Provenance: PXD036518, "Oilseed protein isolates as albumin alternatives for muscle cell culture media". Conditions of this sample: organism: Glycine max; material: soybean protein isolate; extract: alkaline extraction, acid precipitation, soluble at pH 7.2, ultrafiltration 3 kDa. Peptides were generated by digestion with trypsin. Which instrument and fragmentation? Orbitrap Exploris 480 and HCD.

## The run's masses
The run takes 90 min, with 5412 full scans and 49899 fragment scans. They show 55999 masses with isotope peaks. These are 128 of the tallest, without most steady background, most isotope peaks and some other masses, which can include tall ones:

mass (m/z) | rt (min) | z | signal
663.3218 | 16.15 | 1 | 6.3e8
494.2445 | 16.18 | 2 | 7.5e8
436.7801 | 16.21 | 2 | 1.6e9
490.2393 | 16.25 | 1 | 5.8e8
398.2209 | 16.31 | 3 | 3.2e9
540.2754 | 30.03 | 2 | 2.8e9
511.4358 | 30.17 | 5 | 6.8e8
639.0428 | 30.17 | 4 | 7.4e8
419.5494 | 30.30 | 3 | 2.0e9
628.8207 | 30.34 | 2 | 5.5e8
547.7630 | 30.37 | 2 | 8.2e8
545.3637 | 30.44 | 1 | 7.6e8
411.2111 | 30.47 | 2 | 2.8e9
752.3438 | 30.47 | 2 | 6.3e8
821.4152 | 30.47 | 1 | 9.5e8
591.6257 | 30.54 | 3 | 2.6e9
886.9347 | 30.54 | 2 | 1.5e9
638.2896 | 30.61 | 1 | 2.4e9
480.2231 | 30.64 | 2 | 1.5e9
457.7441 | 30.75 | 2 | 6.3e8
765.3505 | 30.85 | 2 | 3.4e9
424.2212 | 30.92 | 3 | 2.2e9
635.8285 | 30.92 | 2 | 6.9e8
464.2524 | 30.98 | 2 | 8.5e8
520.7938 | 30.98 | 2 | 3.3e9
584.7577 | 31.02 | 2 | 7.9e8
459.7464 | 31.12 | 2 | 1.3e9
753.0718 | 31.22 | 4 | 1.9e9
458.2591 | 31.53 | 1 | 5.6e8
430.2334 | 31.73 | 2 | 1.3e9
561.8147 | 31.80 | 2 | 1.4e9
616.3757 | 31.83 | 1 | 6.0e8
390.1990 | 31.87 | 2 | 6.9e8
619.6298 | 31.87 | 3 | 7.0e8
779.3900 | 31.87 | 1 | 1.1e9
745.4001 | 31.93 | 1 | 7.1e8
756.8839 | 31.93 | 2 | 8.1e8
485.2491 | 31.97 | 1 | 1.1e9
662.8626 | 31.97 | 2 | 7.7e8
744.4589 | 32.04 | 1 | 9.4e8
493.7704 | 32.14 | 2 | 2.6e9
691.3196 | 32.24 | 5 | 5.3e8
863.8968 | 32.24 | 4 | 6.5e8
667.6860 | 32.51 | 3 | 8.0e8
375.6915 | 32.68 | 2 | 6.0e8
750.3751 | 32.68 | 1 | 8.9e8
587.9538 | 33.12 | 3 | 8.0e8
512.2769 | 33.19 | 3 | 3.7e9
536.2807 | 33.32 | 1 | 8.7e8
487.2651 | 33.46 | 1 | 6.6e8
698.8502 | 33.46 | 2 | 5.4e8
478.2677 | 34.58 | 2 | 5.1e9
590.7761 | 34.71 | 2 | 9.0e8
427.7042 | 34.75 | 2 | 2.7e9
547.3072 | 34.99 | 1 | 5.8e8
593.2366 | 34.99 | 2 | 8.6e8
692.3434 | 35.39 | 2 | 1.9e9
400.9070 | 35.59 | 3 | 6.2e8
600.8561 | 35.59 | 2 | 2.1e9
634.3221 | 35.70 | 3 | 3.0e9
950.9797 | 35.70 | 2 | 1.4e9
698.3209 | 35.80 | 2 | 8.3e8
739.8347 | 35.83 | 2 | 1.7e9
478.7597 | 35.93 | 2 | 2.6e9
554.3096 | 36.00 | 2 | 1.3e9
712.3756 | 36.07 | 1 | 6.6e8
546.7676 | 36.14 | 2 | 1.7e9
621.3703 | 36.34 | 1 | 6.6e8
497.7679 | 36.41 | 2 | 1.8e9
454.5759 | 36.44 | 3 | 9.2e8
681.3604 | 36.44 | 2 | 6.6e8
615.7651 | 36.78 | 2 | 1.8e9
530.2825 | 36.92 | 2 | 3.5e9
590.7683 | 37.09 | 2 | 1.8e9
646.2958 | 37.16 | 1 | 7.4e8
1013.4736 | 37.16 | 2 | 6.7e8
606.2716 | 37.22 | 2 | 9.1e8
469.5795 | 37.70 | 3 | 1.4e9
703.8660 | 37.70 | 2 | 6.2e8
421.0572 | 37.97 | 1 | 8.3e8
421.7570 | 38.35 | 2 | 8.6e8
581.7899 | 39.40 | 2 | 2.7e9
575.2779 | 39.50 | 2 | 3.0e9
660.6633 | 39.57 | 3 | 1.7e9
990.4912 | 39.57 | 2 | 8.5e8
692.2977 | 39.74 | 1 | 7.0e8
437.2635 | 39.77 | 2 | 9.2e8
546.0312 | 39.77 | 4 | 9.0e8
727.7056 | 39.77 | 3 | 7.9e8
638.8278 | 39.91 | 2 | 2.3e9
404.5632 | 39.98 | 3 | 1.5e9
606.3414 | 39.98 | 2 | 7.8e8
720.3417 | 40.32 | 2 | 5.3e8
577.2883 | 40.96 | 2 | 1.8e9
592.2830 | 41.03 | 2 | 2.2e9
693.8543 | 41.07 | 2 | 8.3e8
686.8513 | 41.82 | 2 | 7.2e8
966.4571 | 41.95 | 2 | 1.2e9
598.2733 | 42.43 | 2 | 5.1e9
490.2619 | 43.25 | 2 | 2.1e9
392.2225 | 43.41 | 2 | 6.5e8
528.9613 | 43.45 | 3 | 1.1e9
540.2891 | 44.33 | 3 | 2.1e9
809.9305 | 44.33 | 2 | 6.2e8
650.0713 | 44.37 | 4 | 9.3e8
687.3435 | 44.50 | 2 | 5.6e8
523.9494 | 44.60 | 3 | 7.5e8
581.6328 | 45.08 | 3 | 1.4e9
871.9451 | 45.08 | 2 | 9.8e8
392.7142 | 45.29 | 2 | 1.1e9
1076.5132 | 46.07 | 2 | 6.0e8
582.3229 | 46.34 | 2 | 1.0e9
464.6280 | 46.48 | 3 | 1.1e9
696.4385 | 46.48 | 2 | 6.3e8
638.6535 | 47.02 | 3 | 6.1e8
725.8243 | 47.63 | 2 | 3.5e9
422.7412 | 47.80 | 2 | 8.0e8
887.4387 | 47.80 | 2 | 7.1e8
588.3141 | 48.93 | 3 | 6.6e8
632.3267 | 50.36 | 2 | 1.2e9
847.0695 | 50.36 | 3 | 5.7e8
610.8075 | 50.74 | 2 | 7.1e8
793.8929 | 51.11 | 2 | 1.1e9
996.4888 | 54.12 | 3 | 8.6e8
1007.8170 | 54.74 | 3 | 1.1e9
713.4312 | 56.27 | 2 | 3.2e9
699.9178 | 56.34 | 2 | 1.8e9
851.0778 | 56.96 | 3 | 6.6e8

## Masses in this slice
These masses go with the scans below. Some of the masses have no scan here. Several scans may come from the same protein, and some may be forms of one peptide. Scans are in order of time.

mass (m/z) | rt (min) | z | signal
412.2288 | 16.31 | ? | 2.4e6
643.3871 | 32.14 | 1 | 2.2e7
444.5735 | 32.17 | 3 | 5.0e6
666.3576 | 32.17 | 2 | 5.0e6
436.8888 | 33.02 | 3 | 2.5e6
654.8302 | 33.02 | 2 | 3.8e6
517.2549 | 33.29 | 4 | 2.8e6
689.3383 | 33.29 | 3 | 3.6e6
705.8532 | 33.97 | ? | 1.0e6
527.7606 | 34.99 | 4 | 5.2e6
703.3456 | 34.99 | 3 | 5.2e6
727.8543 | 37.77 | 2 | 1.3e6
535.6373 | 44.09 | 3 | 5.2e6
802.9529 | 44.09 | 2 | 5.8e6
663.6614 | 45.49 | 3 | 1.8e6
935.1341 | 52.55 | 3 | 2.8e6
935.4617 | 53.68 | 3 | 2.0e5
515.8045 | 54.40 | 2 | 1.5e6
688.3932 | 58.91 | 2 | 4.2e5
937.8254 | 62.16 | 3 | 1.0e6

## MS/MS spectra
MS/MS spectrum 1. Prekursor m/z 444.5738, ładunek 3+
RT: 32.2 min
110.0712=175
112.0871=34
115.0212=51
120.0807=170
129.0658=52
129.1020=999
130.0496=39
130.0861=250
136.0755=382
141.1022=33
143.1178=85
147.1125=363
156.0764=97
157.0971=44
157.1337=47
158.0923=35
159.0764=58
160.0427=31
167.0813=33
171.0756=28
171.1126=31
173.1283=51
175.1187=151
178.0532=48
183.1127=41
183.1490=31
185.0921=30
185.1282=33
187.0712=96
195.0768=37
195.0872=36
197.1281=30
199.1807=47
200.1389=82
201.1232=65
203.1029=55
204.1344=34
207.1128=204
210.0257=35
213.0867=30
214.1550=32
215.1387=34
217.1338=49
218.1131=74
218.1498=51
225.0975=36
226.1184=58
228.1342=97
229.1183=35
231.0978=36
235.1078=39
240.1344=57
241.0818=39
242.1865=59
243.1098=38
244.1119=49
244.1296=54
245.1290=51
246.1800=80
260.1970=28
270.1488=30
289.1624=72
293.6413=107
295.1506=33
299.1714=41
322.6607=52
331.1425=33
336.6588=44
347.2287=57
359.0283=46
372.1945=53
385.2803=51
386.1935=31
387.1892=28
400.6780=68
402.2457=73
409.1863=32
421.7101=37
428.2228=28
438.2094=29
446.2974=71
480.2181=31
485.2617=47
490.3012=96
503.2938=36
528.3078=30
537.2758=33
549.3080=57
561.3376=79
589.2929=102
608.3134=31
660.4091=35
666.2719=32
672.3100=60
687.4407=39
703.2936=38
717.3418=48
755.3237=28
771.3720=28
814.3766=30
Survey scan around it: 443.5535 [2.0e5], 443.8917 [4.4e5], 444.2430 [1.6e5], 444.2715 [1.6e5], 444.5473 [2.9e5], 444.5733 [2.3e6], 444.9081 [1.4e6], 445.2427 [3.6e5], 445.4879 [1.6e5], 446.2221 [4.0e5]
Sequence: AYKDGHVAPFVK (confidence 99%)
Identified fragments:
129.1020 → y1-H2O
136.0755 → Imm-Y
147.1125 → y1
130.0861 → y1-NH3
207.1128 → a2
110.0712 → Imm-H
120.0807 → Imm-F
490.3012 → y4
246.1800 → y2
561.3376 → y5
672.3100 → b6
549.3080 → y10^2
485.2617 → y9^2
336.6588 → b6^2
235.1078 → b2
421.7101 → b8^2
660.4091 → y6
386.1935 → b7^2
197.1281 → y3^2
438.2094 → int(KDGH)
771.3720 → b7

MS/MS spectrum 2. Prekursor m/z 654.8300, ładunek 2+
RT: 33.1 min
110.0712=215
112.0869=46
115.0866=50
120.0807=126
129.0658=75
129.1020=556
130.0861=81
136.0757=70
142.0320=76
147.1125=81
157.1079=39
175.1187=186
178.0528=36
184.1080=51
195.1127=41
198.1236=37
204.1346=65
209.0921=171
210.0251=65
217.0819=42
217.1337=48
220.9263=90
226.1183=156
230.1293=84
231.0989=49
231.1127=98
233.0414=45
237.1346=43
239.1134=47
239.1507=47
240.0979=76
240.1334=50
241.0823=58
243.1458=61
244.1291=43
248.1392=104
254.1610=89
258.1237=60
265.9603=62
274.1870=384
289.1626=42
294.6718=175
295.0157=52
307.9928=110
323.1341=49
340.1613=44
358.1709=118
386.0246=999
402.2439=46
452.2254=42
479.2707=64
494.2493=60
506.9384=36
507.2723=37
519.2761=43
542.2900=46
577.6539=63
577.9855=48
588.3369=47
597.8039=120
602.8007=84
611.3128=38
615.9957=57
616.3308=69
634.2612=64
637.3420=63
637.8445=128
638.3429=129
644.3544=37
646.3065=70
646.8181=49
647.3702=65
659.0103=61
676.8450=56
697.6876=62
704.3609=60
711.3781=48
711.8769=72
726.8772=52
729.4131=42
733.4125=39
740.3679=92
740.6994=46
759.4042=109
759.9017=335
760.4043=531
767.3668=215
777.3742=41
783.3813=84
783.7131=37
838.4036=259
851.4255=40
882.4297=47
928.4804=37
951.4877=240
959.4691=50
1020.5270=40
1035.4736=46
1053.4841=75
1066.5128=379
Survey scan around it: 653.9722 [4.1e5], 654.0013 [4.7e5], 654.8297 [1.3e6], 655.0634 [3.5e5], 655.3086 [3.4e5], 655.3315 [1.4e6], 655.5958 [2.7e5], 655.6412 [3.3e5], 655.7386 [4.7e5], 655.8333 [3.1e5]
Sequence: NKDLASQYDVR (confidence 99%)
Identified fragments:
274.1870 → y2
1066.5128 → y9
838.4036 → y7
951.4877 → y8
767.3668 → y6
175.1187 → y1
226.1183 → b2-NH3
597.8039 → y10^2
358.1709 → b3
136.0757 → Imm-Y
243.1458 → b2
112.0869 → Imm-R-NH3
1035.4736 → b9
542.2900 → b5
340.1613 → b3-H2O
157.1079 → y1-H2O
611.3128 → b6-H2O

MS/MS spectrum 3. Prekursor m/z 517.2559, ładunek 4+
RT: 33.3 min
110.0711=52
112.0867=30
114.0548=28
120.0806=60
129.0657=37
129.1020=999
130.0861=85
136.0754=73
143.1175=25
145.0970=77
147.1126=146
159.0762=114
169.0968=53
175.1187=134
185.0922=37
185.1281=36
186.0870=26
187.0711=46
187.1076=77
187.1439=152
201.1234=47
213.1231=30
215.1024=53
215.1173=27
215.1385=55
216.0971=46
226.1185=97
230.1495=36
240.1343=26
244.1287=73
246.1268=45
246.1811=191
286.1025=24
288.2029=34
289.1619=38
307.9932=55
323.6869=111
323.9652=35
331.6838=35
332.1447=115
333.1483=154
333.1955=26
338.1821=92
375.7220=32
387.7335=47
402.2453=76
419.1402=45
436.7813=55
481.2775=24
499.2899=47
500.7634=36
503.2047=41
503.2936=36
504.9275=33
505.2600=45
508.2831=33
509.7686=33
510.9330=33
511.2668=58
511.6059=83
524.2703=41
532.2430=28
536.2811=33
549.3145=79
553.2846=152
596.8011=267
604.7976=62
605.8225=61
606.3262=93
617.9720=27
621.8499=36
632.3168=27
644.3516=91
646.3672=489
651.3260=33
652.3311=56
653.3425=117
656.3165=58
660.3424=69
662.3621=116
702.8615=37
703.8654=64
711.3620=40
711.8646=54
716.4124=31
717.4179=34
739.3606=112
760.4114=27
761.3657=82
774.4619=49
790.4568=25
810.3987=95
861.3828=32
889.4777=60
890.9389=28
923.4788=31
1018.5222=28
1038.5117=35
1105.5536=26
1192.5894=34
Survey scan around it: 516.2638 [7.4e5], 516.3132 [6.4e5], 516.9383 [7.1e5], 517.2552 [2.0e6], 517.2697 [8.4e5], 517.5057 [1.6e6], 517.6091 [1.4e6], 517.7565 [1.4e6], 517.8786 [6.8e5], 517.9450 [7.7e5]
Sequence: VDANEEKNKDLASQYDVK (confidence 99%)
Identified fragments:
129.1020 → y1-H2O
246.1811 → y2
147.1126 → y1
739.3606 → y6
810.3987 → y7
130.0861 → y1-NH3
187.1076 → a2
136.0754 → Imm-Y
656.3165 → y17^3
652.3311 → y5
215.1024 → b2
524.2703 → y4
1038.5117 → y9
923.4788 → y8
890.9389 → y15^2
632.3168 → y11-NH3^2
617.9720 → y16^3

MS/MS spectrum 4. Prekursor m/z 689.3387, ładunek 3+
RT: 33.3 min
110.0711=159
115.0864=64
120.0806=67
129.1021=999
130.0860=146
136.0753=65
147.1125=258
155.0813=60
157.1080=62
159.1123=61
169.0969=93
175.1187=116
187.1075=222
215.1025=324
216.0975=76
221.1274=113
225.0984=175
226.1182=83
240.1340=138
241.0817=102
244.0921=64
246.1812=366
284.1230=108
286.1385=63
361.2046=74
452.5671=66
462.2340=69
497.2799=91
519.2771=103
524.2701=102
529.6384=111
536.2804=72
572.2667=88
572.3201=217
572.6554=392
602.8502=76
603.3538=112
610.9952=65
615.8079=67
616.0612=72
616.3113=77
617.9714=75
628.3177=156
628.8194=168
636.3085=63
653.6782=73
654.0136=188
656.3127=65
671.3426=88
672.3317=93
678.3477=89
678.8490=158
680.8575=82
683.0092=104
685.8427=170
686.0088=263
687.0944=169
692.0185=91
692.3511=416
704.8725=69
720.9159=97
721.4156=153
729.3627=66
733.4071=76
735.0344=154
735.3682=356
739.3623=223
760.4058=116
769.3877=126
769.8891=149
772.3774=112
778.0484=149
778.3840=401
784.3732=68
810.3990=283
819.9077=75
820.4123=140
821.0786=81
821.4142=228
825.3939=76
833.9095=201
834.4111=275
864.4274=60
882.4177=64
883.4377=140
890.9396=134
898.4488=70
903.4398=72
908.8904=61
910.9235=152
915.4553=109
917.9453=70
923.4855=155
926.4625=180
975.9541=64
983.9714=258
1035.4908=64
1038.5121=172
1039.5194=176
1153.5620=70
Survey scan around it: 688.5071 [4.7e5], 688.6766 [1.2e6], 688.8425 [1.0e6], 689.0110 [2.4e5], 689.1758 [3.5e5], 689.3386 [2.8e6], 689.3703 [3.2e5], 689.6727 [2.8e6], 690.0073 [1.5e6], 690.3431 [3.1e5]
Same neutral mass as scan 3, at another charge and at about the same time. Recurring here: that scan's y4, y6, y7, y8, y9, y15^2, y16^3 and y17^3.
Sequence: VDANEEKNKDLASQYDVK (confidence 99%)
Identified fragments:
129.1021 → y1-H2O
246.1812 → y2
215.1025 → b2
810.3990 → y7
834.4111 → y14^2 M+1
983.9714 → y17^2
147.1125 → y1
739.3623 → y6
187.1075 → a2
833.9095 → y14^2
926.4625 → y16^2
1039.5194 → y9 M+1
1038.5121 → y9
628.8194 → b11^2
923.4855 → y8
910.9235 → b16^2
769.8891 → y13^2 M+1
130.0860 → y1-NH3
890.9396 → y15^2
769.3877 → y13^2
524.2701 → y4
572.2667 → b10^2
825.3939 → y14-NH3^2
617.9714 → y16^3
361.2046 → y3
917.9453 → y16-NH3^2
704.8725 → y12^2
136.0753 → Imm-Y
656.3127 → y17^3
882.4177 → y15-NH3^2
286.1385 → b3

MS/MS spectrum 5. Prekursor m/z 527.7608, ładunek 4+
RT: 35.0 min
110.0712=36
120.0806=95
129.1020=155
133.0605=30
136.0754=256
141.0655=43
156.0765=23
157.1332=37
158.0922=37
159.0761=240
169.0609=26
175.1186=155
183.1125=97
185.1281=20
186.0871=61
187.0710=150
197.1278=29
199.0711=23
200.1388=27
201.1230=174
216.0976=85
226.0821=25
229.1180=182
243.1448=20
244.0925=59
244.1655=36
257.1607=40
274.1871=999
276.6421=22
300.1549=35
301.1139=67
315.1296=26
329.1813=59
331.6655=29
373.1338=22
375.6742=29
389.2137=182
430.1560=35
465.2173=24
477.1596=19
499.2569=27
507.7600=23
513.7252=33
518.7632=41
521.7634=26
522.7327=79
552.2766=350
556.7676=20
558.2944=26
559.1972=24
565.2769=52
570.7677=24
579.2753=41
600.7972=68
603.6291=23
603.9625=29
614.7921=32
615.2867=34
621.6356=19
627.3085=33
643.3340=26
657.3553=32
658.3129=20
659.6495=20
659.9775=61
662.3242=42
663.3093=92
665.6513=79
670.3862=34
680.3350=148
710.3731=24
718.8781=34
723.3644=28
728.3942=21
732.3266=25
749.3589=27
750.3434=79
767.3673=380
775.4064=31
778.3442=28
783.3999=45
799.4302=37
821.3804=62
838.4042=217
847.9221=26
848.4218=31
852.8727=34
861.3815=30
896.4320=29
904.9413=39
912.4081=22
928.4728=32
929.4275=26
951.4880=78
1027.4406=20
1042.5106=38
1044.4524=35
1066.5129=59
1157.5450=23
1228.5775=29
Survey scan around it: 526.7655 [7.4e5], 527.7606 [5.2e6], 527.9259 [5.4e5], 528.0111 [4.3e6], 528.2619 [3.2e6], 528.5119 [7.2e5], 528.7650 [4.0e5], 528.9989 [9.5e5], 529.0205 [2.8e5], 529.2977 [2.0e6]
Against scan 2, this peptide measures about 799.37 Da heavier. Shared peaks include that scan's y1, y2, y6, y7, y8 and y9. Moved by the same mass: that scan's b2 to 1042.5106 (b9 here), b3 to 1157.5450 (b10 here).
Sequence: IDANEEKNKDLASQYDVR (confidence 99%)
Identified fragments:
274.1871 → y2
767.3673 → y6
552.2766 → y4
136.0754 → Imm-Y
159.0761 → int(AS)
838.4042 → y7
389.2137 → y3
229.1180 → b2
201.1230 → a2
175.1186 → y1
187.0710 → int(DA)
680.3350 → y5
663.3093 → y5-NH3
216.0976 → int(SQ)
665.6513 → y17^3
750.3434 → y6-NH3
951.4880 → y8
301.1139 → int(DAN)
821.3804 → y7-NH3
186.0871 → int(AN)
244.0925 → int(NE)
1066.5129 → y9
783.3999 → y13^2
141.0655 → int(AS-H2O)
662.3242 → y5-H2O
579.2753 → b10^2
257.1607 → y2-NH3
904.9413 → y15^2
1042.5106 → b9
158.0922 → y1-NH3
157.1332 → int(LA-CO)
430.1560 → int(DANE)
300.1549 → b3
718.8781 → y12^2
627.3085 → y16^3
848.4218 → y14^2 M+1
375.6742 → y6-NH3^2
603.9625 → y15^3 M+1
331.6655 → y5-H2O^2
896.4320 → y15-NH3^2
749.3589 → y6-H2O
315.1296 → int(ANE)
847.9221 → y14^2
521.7634 → b9^2
226.0821 → int(NE-H2O)
1157.5450 → b10
603.6291 → y15^3
276.6421 → y4^2
373.1338 → int(NEE)
185.1281 → int(LA)
243.1448 → int(KN)

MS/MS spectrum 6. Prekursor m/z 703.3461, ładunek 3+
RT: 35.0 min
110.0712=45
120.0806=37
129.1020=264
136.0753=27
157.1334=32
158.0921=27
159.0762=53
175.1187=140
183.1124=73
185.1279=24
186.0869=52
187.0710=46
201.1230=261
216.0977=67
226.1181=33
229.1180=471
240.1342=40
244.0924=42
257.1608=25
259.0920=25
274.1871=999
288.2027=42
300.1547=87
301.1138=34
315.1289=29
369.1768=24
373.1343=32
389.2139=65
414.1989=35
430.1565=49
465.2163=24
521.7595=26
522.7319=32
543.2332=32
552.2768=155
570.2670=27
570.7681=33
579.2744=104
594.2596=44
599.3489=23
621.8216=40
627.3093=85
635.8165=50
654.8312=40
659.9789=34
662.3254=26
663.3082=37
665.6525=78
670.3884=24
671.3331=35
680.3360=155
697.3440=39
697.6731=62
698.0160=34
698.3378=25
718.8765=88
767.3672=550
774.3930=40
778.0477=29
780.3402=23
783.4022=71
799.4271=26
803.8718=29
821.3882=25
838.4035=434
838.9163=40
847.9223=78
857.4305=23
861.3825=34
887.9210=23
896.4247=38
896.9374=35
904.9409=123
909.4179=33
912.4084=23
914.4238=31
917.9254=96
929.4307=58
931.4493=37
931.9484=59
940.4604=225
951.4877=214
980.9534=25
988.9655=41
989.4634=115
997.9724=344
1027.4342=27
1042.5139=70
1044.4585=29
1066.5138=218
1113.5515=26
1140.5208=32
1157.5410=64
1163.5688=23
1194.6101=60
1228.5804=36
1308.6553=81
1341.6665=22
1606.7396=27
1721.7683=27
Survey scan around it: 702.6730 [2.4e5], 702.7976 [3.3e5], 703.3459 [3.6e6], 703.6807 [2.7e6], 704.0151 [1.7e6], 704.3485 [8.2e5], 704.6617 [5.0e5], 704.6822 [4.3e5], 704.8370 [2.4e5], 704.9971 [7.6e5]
The same neutral mass as scan 5, in a different charge state and at about the same time. Shared peaks include scan 5's y7, y8, y9, y12^2, y13^2, y14^2, y15^2 and y17^3.
Sequence: IDANEEKNKDLASQYDVR (confidence 99%)
Identified fragments:
274.1871 → y2
767.3672 → y6
229.1180 → b2
838.4035 → y7
997.9724 → y17^2
201.1230 → a2
940.4604 → y16^2
1066.5138 → y9
951.4877 → y8
680.3360 → y5
552.2768 → y4
175.1187 → y1
904.9409 → y15^2
989.4634 → y17-NH3^2
579.2744 → b10^2
917.9254 → b16^2
718.8765 → y12^2
300.1547 → b3
627.3093 → b11-NH3^2
1308.6553 → y11
847.9223 → y14^2
665.6525 → y17^3
783.4022 → y13^2
1042.5139 → b9
216.0977 → int(SQ)
389.2139 → y3
1157.5410 → b10
697.6731 → parent-NH3^3
1194.6101 → y10
931.9484 → y16-NH3^2
159.0762 → int(AS)
186.0869 → int(AN)
635.8165 → b11^2
430.1565 → int(DANE)
187.0710 → int(DA)
244.0924 → int(NE)
988.9655 → y17-H2O^2
838.9163 → y14-H2O^2
774.3930 → y13-H2O^2
654.8312 → y11^2
697.3440 → parent-H2O^3
931.4493 → y16-H2O^2
663.3082 → y5-NH3
671.3331 → b12^2
414.1989 → b4
301.1138 → int(DAN)
570.7681 → b10-H2O^2 M+1
909.4179 → b16-NH3^2
157.1334 → int(LA-CO)
1140.5208 → b10-NH3
373.1343 → int(NEE)
914.4238 → b8
315.1289 → int(ANE)
136.0753 → Imm-Y
570.2670 → b10-H2O^2
158.0921 → y1-NH3
521.7595 → b9^2
662.3254 → y5-H2O
259.0920 → int(EE)
257.1608 → y2-NH3
185.1279 → int(LA)
1341.6665 → b12

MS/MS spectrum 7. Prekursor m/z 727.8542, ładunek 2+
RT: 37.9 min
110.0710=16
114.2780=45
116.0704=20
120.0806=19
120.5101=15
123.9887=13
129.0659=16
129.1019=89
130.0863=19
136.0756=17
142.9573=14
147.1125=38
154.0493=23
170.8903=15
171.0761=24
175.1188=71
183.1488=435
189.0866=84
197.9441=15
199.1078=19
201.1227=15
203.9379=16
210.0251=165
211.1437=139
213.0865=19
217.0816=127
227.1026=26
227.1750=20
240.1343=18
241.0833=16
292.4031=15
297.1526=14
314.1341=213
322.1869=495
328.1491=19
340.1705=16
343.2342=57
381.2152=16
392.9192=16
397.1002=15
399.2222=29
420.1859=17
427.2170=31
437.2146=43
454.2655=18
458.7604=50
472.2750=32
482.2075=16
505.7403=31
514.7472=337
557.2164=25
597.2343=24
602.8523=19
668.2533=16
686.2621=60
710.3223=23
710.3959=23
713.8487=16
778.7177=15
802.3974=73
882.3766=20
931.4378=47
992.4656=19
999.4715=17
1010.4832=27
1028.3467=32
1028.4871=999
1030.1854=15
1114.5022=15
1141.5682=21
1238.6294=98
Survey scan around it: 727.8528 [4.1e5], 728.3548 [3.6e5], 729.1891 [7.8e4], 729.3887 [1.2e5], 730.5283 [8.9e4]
Sequence: SEPIPETNDEPVK (confidence 99%)
Identified fragments:
1028.4871 → y9
183.1488 → int(PI-CO)
514.7472 → y9^2
314.1341 → b3
211.1437 → int(PI)
217.0816 → b2
1238.6294 → y11
129.1019 → y1-H2O
189.0866 → a2
802.3974 → y7
686.2621 → int(PETNDE)
343.2342 → y3
931.4378 → y8
147.1125 → y1
472.2750 → y4
427.2170 → b4
505.7403 → y9-H2O^2
399.2222 → a4
1010.4832 → y9-H2O
227.1026 → int(EP)
557.2164 → int(PETND)
1141.5682 → y10
199.1078 → int(EP-CO)
130.0863 → y1-NH3
328.1491 → int(PET)
454.2655 → y4-H2O

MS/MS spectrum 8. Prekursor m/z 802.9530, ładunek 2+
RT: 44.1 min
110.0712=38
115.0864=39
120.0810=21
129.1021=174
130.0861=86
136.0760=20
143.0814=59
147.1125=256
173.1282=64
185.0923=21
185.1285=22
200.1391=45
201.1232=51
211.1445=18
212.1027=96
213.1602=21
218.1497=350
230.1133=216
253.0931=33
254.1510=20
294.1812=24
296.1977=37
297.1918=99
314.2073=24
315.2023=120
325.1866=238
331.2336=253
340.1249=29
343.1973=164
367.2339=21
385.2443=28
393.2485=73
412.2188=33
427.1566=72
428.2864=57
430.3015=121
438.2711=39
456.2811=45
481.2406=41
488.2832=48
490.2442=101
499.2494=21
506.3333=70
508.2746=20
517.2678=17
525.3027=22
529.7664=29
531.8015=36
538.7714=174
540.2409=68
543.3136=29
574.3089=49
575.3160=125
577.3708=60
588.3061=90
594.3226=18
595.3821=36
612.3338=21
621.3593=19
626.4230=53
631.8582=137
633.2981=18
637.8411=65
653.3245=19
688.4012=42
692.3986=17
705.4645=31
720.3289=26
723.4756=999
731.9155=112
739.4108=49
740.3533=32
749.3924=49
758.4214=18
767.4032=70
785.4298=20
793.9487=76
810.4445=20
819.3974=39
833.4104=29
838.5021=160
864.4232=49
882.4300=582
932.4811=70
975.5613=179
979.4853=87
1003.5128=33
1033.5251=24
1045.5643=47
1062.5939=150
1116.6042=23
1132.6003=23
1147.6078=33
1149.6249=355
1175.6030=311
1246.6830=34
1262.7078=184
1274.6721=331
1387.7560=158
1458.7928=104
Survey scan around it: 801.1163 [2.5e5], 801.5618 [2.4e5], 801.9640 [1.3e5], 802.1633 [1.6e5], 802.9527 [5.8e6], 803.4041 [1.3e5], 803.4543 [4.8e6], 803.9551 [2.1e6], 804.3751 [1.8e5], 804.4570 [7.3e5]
Sequence: AASILSSHDPPVVLAK (confidence 99%)
Identified fragments:
723.4756 → y7
882.4300 → b9
1149.6249 → y11
218.1497 → y2
1274.6721 → b13
1175.6030 → b12
147.1125 → y1
331.2336 → y3
325.1866 → b4-H2O
230.1133 → b3
1262.7078 → y12
975.5613 → y9
538.7714 → b11^2
129.1021 → y1-H2O
343.1973 → b4
838.5021 → y8
1387.7560 → b14
1062.5939 → y10
631.8582 → y12^2
575.3160 → y11^2
430.3015 → y4
315.2023 → a4
731.9155 → y14^2
1458.7928 → b15
490.2442 → b10^2
212.1027 → b3-H2O
588.3061 → b12^2
979.4853 → b10
130.0861 → y1-NH3
793.9487 → parent-H2O^2
393.2485 → int(PPVV)
427.1566 → int(SSHD)
767.4032 → b8
506.3333 → int(PPVVL)
637.8411 → b13^2
577.3708 → int(PPVVLA)
143.0814 → b2
428.2864 → a5
626.4230 → y6
201.1232 → y2-NH3
749.3924 → b8-H2O
864.4232 → b9-H2O
739.4108 → a8
488.2832 → y9^2
1045.5643 → y10-NH3
456.2811 → b5
200.1391 → y2-H2O
688.4012 → y13^2
481.2406 → b10-H2O^2
115.0864 → a2
438.2711 → b5-H2O
110.0712 → Imm-H
296.1977 → int(PVV)
531.8015 → y10^2
1246.6830 → a13
1147.6078 → a12
253.0931 → int(HD)
340.1249 → int(SHD)
543.3136 → b6
529.7664 → b11-H2O^2
385.2443 → int(ASIL)
314.2073 → y3-NH3
294.1812 → int(PPV)
1132.6003 → y11-NH3
185.1285 → int(LA)
525.3027 → b6-H2O
213.1602 → int(VL)
612.3338 → b7-H2O

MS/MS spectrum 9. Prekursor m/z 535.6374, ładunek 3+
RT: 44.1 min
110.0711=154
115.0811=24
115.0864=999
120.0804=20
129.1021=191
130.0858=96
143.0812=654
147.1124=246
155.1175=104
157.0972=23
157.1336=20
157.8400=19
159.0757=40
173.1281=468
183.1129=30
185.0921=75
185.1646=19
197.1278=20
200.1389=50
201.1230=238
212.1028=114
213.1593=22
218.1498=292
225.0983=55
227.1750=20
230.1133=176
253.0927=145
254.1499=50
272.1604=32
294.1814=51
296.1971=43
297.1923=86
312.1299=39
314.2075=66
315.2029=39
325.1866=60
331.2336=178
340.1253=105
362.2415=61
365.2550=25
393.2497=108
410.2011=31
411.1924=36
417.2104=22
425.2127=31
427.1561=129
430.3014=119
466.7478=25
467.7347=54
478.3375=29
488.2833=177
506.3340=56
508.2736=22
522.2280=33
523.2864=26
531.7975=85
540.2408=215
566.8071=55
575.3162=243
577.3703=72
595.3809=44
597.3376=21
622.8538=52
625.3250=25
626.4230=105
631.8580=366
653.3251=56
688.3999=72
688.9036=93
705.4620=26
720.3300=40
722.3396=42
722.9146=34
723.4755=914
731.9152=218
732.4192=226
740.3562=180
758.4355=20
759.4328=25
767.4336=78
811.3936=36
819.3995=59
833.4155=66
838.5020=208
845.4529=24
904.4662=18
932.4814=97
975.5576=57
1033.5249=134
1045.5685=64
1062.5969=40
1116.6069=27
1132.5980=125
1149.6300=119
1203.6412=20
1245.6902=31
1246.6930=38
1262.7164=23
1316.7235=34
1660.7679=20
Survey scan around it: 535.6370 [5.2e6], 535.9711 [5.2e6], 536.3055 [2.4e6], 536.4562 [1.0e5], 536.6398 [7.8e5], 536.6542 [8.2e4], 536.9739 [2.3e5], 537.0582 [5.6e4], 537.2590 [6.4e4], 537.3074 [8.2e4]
Same neutral mass as scan 8, in a different charge state and at about the same time. The peaks in common include scan 8's y10, y10^2, y11, y11^2, y12, y12^2, y13^2 and y14^2.
Sequence: AASILSSHDPPVVLAK (confidence 99%)
Identified fragments:
115.0864 → a2
723.4755 → y7
143.0812 → b2
631.8580 → y12^2
218.1498 → y2
147.1124 → y1
575.3162 → y11^2
201.1230 → y2-NH3
732.4192 → y14^2 M+1
731.9152 → y14^2
838.5020 → y8
129.1021 → y1-H2O
331.2336 → y3
488.2833 → y9^2
230.1133 → b3
110.0711 → Imm-H
253.0927 → int(HD)
427.1561 → int(SSHD)
1132.5980 → y11-NH3
430.3014 → y4
1149.6300 → y11
212.1028 → b3-H2O
393.2497 → int(PPVV)
626.4230 → y6
340.1253 → int(SHD)
130.0858 → y1-NH3
688.9036 → y13^2 M+1
531.7975 → y10^2
767.4336 → y15^2
688.3999 → y13^2
577.3703 → int(PPVVLA)
314.2075 → y3-NH3
1045.5685 → y10-NH3
362.2415 → y7^2
325.1866 → b4-H2O
975.5576 → y9
506.3340 → int(PPVVL)
225.0983 → int(SH)
566.8071 → y11-NH3^2
622.8538 → y12-H2O^2
294.1814 → int(PPV)
254.1499 → int(ASI-H2O)
200.1389 → y2-H2O
296.1971 → int(PVV)
159.0757 → int(AS)
1062.5969 → y10
312.1299 → int(SSH)
1246.6930 → y12-NH3 M+1
722.9146 → y14-H2O^2
272.1604 → int(ASI)
1245.6902 → y12-NH3
425.2127 → int(LSSH)
523.2864 → y10-NH3^2
1262.7164 → y12
213.1593 → int(VL)
197.1278 → int(PV)
227.1750 → int(IL)
758.4355 → y15-H2O^2
185.1646 → int(VL-CO)

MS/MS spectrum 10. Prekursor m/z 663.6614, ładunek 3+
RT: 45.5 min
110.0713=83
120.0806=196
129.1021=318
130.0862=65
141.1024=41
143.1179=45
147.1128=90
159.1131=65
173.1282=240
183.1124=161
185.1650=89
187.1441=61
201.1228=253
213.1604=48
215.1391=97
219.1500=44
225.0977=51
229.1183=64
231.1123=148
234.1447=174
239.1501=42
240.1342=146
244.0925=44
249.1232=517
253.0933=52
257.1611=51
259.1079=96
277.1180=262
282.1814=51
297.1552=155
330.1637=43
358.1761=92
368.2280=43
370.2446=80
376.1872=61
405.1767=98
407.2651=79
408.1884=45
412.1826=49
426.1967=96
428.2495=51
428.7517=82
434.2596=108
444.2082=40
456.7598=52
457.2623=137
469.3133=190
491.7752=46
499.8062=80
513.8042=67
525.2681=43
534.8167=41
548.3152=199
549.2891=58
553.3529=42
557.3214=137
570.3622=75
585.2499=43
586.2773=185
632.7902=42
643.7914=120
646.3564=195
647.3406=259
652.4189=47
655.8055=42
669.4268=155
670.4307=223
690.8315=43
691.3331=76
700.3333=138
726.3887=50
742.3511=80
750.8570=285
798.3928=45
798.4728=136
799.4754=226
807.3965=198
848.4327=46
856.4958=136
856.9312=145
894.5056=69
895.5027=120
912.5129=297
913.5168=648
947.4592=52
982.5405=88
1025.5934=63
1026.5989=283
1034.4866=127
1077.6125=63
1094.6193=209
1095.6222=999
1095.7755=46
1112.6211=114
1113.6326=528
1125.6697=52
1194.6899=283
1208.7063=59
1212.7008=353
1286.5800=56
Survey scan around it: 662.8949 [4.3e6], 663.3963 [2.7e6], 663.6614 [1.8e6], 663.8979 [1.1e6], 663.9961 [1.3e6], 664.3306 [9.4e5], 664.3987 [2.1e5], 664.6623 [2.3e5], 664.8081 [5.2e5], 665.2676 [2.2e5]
Sequence: EFVLTLDHSNFHDTVSK (confidence 99%)
Identified fragments:
249.1232 → a2
129.1021 → y1-H2O
750.8570 → y13^2
277.1180 → b2
807.3965 → y14^2
120.0806 → Imm-F
586.2773 → y10^2
234.1447 → y2
856.9312 → y15^2
700.3333 → y12^2
1034.4866 → y9
643.7914 → y11^2
434.2596 → y4
259.1079 → b2-H2O
358.1761 → b3-H2O
147.1128 → y1
110.0713 → Imm-H
742.3511 → y13-NH3^2
691.3331 → y12-H2O^2
130.0862 → y1-NH3
376.1872 → b3
549.2891 → y5
1286.5800 → y11
947.4592 → y8
798.3928 → y14-H2O^2
330.1637 → int(TLD)

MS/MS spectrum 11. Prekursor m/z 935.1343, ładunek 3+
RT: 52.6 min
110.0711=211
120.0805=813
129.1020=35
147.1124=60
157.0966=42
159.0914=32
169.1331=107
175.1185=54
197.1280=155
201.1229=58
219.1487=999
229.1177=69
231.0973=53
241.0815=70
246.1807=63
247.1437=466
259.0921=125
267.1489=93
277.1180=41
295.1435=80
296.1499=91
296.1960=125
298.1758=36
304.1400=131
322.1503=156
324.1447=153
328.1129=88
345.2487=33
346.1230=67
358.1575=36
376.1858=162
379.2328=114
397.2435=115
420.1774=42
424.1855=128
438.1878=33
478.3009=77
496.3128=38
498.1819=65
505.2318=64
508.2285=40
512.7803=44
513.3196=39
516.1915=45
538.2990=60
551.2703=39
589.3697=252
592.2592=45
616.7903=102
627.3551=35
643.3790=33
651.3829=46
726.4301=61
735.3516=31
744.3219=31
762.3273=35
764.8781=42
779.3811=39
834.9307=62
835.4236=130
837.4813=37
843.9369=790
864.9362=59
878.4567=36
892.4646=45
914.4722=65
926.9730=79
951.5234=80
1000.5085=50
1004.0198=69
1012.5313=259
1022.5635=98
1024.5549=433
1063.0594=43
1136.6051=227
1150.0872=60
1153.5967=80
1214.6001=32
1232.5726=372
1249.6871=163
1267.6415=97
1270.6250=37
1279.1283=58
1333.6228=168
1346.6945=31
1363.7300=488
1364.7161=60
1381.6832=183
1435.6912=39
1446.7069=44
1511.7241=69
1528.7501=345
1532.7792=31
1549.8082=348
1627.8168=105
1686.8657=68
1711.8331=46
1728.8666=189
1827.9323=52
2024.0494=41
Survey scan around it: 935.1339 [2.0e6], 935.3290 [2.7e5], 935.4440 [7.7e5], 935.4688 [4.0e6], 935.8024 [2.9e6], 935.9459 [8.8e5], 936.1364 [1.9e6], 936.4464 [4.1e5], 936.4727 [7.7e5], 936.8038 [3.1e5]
Sequence: FVEESSTPVVTVFNNEPSNHPFVVK (confidence 99%)
Identified fragments:
219.1487 → a2
120.0805 → Imm-F
247.1437 → b2
1024.5549 → y9
1528.7501 → y13
1012.5313 → y18^2
589.3697 → y5
110.0711 → Imm-H
1728.8666 → y15
1381.6832 → y12
376.1858 → b3
197.1280 → int(PV)
259.0921 → int(EE)
296.1960 → int(PVV)
397.2435 → int(TPVV)
169.1331 → int(PV-CO)
1627.8168 → y14
1267.6415 → y11
328.1129 → int(EES-H2O)
1153.5967 → y10
241.0815 → int(EE-H2O)
229.1177 → int(VE)
1004.0198 → y18-NH3^2
1511.7241 → y13-NH3
346.1230 → int(EES)
914.4722 → y16^2
505.2318 → b4
246.1807 → y2
726.4301 → y6
1150.0872 → y21^2
147.1124 → y1
864.9362 → y15^2
201.1229 → int(VT)
1279.1283 → y23^2
231.0973 → int(EE-CO)
1827.9323 → y16
1711.8331 → y15-NH3
592.2592 → b5
512.7803 → y9^2
1063.0594 → y19^2
764.8781 → y13^2
2024.0494 → y18
496.3128 → int(PVVTV)
358.1575 → int(VEE)
298.1758 → int(TPV)
129.1020 → y1-H2O
762.3273 → b7-H2O
345.2487 → y3
643.3790 → int(PVVTVF)
1214.6001 → y22^2

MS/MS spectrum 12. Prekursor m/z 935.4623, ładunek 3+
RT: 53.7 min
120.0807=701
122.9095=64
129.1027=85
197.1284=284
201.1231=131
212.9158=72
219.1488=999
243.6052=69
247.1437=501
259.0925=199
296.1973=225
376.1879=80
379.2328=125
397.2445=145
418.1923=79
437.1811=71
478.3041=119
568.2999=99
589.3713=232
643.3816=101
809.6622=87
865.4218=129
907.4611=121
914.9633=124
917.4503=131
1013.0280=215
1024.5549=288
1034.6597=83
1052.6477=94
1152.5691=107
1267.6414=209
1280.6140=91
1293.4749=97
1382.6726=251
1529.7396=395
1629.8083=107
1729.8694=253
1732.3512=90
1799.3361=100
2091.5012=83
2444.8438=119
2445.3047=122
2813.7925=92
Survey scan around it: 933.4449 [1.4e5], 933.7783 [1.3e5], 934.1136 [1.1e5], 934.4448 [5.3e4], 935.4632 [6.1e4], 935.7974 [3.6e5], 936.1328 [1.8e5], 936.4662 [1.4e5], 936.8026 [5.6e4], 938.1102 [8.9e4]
Compared with scan 11, the neutral mass is about 0.98 Da heavier. Recurring here: that scan's b2, b3, y5, y9 and y11. Moved by the same mass, divided by the ion's charge: that scan's y12 to 1382.6726, y13 to 1529.7396, y15 to 1729.8694, y15^2 to 865.4218, y16^2 to 914.9633.
Sequence: FVEESSTPVVTVFN[Deamidated]NEPSNHPFVVK (confidence 85%); anything else (confidence 15%)
Identified fragments:
219.1488 → a2
120.0807 → Imm-F
247.1437 → b2
1529.7396 → y13
1024.5549 → y9
197.1284 → int(PV)
1729.8694 → y15
1382.6726 → y12
589.3713 → y5
296.1973 → int(PVV)
1013.0280 → y18^2
1267.6414 → y11
259.0925 → int(EE)
397.2445 → int(TPVV)
201.1231 → int(VT)
865.4218 → y15^2
914.9633 → y16^2
643.3816 → int(PVVTVF)
568.2999 → y10-H2O^2
129.1027 → y1-H2O
376.1879 → b3

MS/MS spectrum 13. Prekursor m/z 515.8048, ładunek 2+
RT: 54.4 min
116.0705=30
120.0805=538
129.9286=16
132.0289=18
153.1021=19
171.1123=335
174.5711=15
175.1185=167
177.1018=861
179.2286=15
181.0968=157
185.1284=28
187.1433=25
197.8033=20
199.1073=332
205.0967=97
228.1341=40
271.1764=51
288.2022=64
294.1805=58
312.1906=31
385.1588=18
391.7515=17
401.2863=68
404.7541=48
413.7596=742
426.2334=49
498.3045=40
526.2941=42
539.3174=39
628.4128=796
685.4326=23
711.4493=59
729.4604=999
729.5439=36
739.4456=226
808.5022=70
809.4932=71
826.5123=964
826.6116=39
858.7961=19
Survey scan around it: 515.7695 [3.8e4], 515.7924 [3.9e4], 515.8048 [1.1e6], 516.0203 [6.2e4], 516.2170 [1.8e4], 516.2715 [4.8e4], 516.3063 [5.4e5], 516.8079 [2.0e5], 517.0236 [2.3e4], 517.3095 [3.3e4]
Sequence: GFPTINILR (confidence 99%)
Identified fragments:
729.4604 → y6
826.5123 → y7
177.1018 → a2
628.4128 → y5
413.7596 → y7^2
120.0805 → Imm-F
171.1123 → int(PT-CO)
199.1073 → int(PT)
175.1185 → y1
181.0968 → int(PT-H2O)
205.0967 → b2
809.4932 → y7-NH3
808.5022 → y7-H2O
401.2863 → y3
288.2022 → y2
711.4493 → y6-H2O
294.1805 → int(PTI-H2O)
271.1764 → y2-NH3
426.2334 → int(PTIN)
404.7541 → y7-H2O^2
228.1341 → int(IN)
498.3045 → y4-NH3
539.3174 → int(PTINI)
312.1906 → int(PTI)

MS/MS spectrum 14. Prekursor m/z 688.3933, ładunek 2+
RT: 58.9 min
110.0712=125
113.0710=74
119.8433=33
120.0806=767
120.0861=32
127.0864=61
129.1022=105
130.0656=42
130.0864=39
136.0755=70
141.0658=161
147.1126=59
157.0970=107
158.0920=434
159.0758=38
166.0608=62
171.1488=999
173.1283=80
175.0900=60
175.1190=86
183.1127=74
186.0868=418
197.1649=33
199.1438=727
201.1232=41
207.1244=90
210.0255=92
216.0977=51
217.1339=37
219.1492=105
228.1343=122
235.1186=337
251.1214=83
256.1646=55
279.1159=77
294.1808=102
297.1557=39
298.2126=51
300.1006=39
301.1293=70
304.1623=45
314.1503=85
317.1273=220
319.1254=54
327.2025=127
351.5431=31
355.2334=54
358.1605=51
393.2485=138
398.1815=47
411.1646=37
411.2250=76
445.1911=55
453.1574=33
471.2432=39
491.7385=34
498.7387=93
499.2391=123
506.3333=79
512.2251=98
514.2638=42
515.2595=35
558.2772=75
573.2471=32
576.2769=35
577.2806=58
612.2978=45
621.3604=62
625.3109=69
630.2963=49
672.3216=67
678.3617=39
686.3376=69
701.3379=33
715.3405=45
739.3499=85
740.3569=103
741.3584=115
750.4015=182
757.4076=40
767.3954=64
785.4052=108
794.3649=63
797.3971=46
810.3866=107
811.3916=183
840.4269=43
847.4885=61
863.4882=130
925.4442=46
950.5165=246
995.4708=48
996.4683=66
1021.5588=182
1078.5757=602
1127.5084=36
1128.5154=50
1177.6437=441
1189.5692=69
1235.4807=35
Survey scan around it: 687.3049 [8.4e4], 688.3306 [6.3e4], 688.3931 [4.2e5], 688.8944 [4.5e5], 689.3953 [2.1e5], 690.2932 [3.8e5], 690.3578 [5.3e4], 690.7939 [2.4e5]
Sequence: VVVGASLEDIVFK (confidence 99%)
Identified fragments:
171.1488 → a2
120.0806 → Imm-F
199.1438 → b2
1078.5757 → y10
1177.6437 → y11
950.5165 → y8
750.4015 → y6
1021.5588 → y9
141.0658 → int(AS-H2O)
393.2485 → y3
863.4882 → y7
327.2025 → int(VVGA)
228.1343 → int(VGA)
157.0970 → int(VG)
129.1022 → y1-H2O
294.1808 → y2
173.1283 → int(SL-CO)
506.3333 → y4
183.1127 → int(SL-H2O)
621.3604 → y5
147.1126 → y1
445.1911 → int(SLED)
256.1646 → int(VVG)
355.2334 → b4
216.0977 → int(GAS)
298.2126 → b3
358.1605 → int(LED)
201.1232 → int(SL)
471.2432 → int(LEDI)
130.0864 → y1-NH3
159.0758 → int(AS)

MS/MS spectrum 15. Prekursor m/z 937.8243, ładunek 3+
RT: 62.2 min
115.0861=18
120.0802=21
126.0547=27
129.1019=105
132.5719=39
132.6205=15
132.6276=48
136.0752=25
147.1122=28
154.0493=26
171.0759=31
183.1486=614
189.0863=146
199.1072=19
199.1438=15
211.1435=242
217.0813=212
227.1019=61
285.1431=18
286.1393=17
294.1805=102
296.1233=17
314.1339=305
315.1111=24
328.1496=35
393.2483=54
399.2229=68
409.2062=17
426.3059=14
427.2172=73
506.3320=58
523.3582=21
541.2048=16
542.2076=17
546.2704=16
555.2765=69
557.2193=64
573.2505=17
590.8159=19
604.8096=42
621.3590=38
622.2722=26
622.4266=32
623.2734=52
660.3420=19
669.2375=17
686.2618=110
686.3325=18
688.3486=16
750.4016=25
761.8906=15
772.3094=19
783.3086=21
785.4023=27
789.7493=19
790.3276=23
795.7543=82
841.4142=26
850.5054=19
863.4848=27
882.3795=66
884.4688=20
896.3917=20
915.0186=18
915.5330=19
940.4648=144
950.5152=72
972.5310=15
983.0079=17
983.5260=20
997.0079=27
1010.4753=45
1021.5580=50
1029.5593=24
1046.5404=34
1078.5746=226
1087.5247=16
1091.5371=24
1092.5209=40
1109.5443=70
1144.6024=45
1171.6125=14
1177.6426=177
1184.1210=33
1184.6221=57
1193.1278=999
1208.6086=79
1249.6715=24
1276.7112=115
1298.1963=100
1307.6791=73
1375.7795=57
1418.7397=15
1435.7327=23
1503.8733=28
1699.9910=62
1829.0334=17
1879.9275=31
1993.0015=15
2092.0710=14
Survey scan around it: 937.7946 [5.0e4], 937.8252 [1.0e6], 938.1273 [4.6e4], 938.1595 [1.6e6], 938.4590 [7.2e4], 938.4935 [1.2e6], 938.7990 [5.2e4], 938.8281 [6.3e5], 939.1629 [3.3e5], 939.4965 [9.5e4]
Relative to scan 7, the neutral mass is about 1356.76 Da heavier. Recurring here: that scan's b2, b3, b4 and y1. Moved by the same mass, divided by the ion's charge: that scan's y3 to 1699.9910 (y16 here), y4 to 1829.0334 (y17 here), y9^2 to 1193.1278 (y22^2 here).
Sequence: SEPIPETNDEPVKVVVGASLEDIVFK (confidence 99%)
Identified fragments:
1193.1278 → y22^2
183.1486 → int(PI-CO)
314.1339 → b3
211.1435 → int(PI)
1078.5746 → y10
217.0813 → b2
1177.6426 → y11
189.0863 → a2
1276.7112 → y12
686.2618 → int(PETNDE)
129.1019 → y1-H2O
294.1805 → y2
1298.1963 → y24^2
427.2172 → b4
950.5152 → y8
399.2229 → a4
557.2193 → int(PETND)
1699.9910 → y16
227.1019 → int(EP)
506.3320 → y4
1375.7795 → y13
1184.6221 → y22-NH3^2
393.2483 → y3
1021.5580 → y9
1144.6024 → y21^2
621.3590 → y5
328.1496 → int(PET)
1184.1210 → y22-H2O^2
622.4266 → int(PVKVVV)
147.1122 → y1
1503.8733 → y14
863.4848 → y7
750.4016 → y6
1249.6715 → y23^2
1029.5593 → y19^2
120.0802 → Imm-F
523.3582 → int(PVKVV)
199.1072 → int(EP-CO)
850.5054 → y16^2
915.0186 → y17^2
296.1233 → b3-H2O
286.1393 → a3
409.2062 → b4-H2O
1829.0334 → y17
972.5310 → y18^2
199.1438 → int(VV)
426.3059 → int(VKVV)

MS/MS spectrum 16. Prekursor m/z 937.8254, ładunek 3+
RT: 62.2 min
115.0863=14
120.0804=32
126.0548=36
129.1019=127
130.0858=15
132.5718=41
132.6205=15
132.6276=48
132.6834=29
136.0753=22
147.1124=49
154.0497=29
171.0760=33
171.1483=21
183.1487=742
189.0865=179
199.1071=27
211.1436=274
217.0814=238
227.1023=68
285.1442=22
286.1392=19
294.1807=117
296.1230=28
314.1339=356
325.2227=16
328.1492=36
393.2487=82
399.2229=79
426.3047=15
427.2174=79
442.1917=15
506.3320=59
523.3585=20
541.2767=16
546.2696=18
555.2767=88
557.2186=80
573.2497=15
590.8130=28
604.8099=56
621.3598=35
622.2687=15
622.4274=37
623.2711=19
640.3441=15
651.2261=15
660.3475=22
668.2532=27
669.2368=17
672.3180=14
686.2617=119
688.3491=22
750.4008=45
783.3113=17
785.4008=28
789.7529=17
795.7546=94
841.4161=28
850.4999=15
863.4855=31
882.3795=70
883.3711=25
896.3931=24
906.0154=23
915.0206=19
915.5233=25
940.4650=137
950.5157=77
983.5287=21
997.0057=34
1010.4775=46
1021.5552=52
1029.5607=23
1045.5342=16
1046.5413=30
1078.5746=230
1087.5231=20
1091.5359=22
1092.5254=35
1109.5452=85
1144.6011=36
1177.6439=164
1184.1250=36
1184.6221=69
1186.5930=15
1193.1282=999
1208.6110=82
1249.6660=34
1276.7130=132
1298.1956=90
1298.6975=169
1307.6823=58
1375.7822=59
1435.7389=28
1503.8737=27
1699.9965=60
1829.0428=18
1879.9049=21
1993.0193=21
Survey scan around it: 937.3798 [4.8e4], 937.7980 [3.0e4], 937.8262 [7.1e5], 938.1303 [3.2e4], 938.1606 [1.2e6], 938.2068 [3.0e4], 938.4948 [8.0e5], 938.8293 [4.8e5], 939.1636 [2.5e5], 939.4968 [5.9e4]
Same precursor as scan 15 and at about the same time. The peaks in common include that scan's y16^2, y17, y17^2, y19^2, y21^2, y22^2, y23^2 and y24^2.
Sequence: SEPIPETNDEPVKVVVGASLEDIVFK (confidence 99%)
Identified fragments:
1193.1282 → y22^2
183.1487 → int(PI-CO)
314.1339 → b3
211.1436 → int(PI)
217.0814 → b2
1078.5746 → y10
189.0865 → a2
1298.6975 → y24^2 M+1
1177.6439 → y11
1276.7130 → y12
129.1019 → y1-H2O
686.2617 → int(PETNDE)
294.1807 → y2
1298.1956 → y24^2
393.2487 → y3
557.2186 → int(PETND)
427.2174 → b4
399.2229 → a4
950.5157 → y8
1184.6221 → y22-NH3^2
227.1023 → int(EP)
1699.9965 → y16
1375.7822 → y13
506.3320 → y4
1021.5552 → y9
147.1124 → y1
750.4008 → y6
622.4274 → int(PVKVVV)
1144.6011 → y21^2
1184.1250 → y22-H2O^2
328.1492 → int(PET)
621.3598 → y5
1249.6660 → y23^2
120.0804 → Imm-F
863.4855 → y7
296.1230 → b3-H2O
1503.8737 → y14
199.1071 → int(EP-CO)
915.5233 → y17^2 M+1
1029.5607 → y19^2
906.0154 → y17-H2O^2
523.3585 → int(PVKVV)
286.1392 → a3
915.0206 → y17^2
1829.0428 → y17
325.2227 → int(PVK)
426.3047 → int(VKVV)
850.4999 → y16^2
130.0858 → y1-NH3
442.1917 → int(PETN)

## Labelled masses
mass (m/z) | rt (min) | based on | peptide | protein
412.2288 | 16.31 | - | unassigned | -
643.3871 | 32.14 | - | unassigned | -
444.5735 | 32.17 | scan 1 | AYKDGHVAPFVK | a variant or close relative of Gm pdil-1
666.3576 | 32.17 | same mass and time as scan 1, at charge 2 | AYKDGHVAPFVK | a variant or close relative of Gm pdil-1
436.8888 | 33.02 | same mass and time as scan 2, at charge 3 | NKDLASQYDVR | Gm pdil-1
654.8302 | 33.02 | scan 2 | NKDLASQYDVR | Gm pdil-1
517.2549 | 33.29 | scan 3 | VDANEEKNKDLASQYDVK | a variant or close relative of Gm pdil-1
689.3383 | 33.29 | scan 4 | VDANEEKNKDLASQYDVK | a variant or close relative of Gm pdil-1
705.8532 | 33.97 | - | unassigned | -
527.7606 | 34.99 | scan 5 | IDANEEKNKDLASQYDVR | Gm pdil-1
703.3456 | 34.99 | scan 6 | IDANEEKNKDLASQYDVR | Gm pdil-1
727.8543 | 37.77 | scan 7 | SEPIPETNDEPVK | a variant or close relative of Gm pdil-1
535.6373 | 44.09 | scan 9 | AASILSSHDPPVVLAK | Gm pdil-1
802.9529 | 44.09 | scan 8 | AASILSSHDPPVVLAK | Gm pdil-1
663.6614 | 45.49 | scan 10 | EFVLTLDHSNFHDTVSK | Gm pdil-1
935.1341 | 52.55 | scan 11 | FVEESSTPVVTVFNNEPSNHPFVVK | a variant or close relative of Gm pdil-1
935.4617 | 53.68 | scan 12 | FVEESSTPVVTVFN[Deamidated]NEPSNHPFVVK | a variant or close relative of Gm pdil-1
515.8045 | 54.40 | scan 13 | GFPTINILR | a variant or close relative of Gm pdil-1
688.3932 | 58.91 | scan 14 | VVVGASLEDIVFK | a variant or close relative of Gm pdil-1
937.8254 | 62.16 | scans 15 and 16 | SEPIPETNDEPVKVVVGASLEDIVFK | a variant or close relative of Gm pdil-1

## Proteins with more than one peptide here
- Scans 1, 2, 3, 4, 5, 6, 7, 8, 9, 10, 11, 12, 13, 14, 15 and 16: 11 peptides of Protein disulfide-isomerase (Gm pdil-1, I7FST9) or of its close relatives.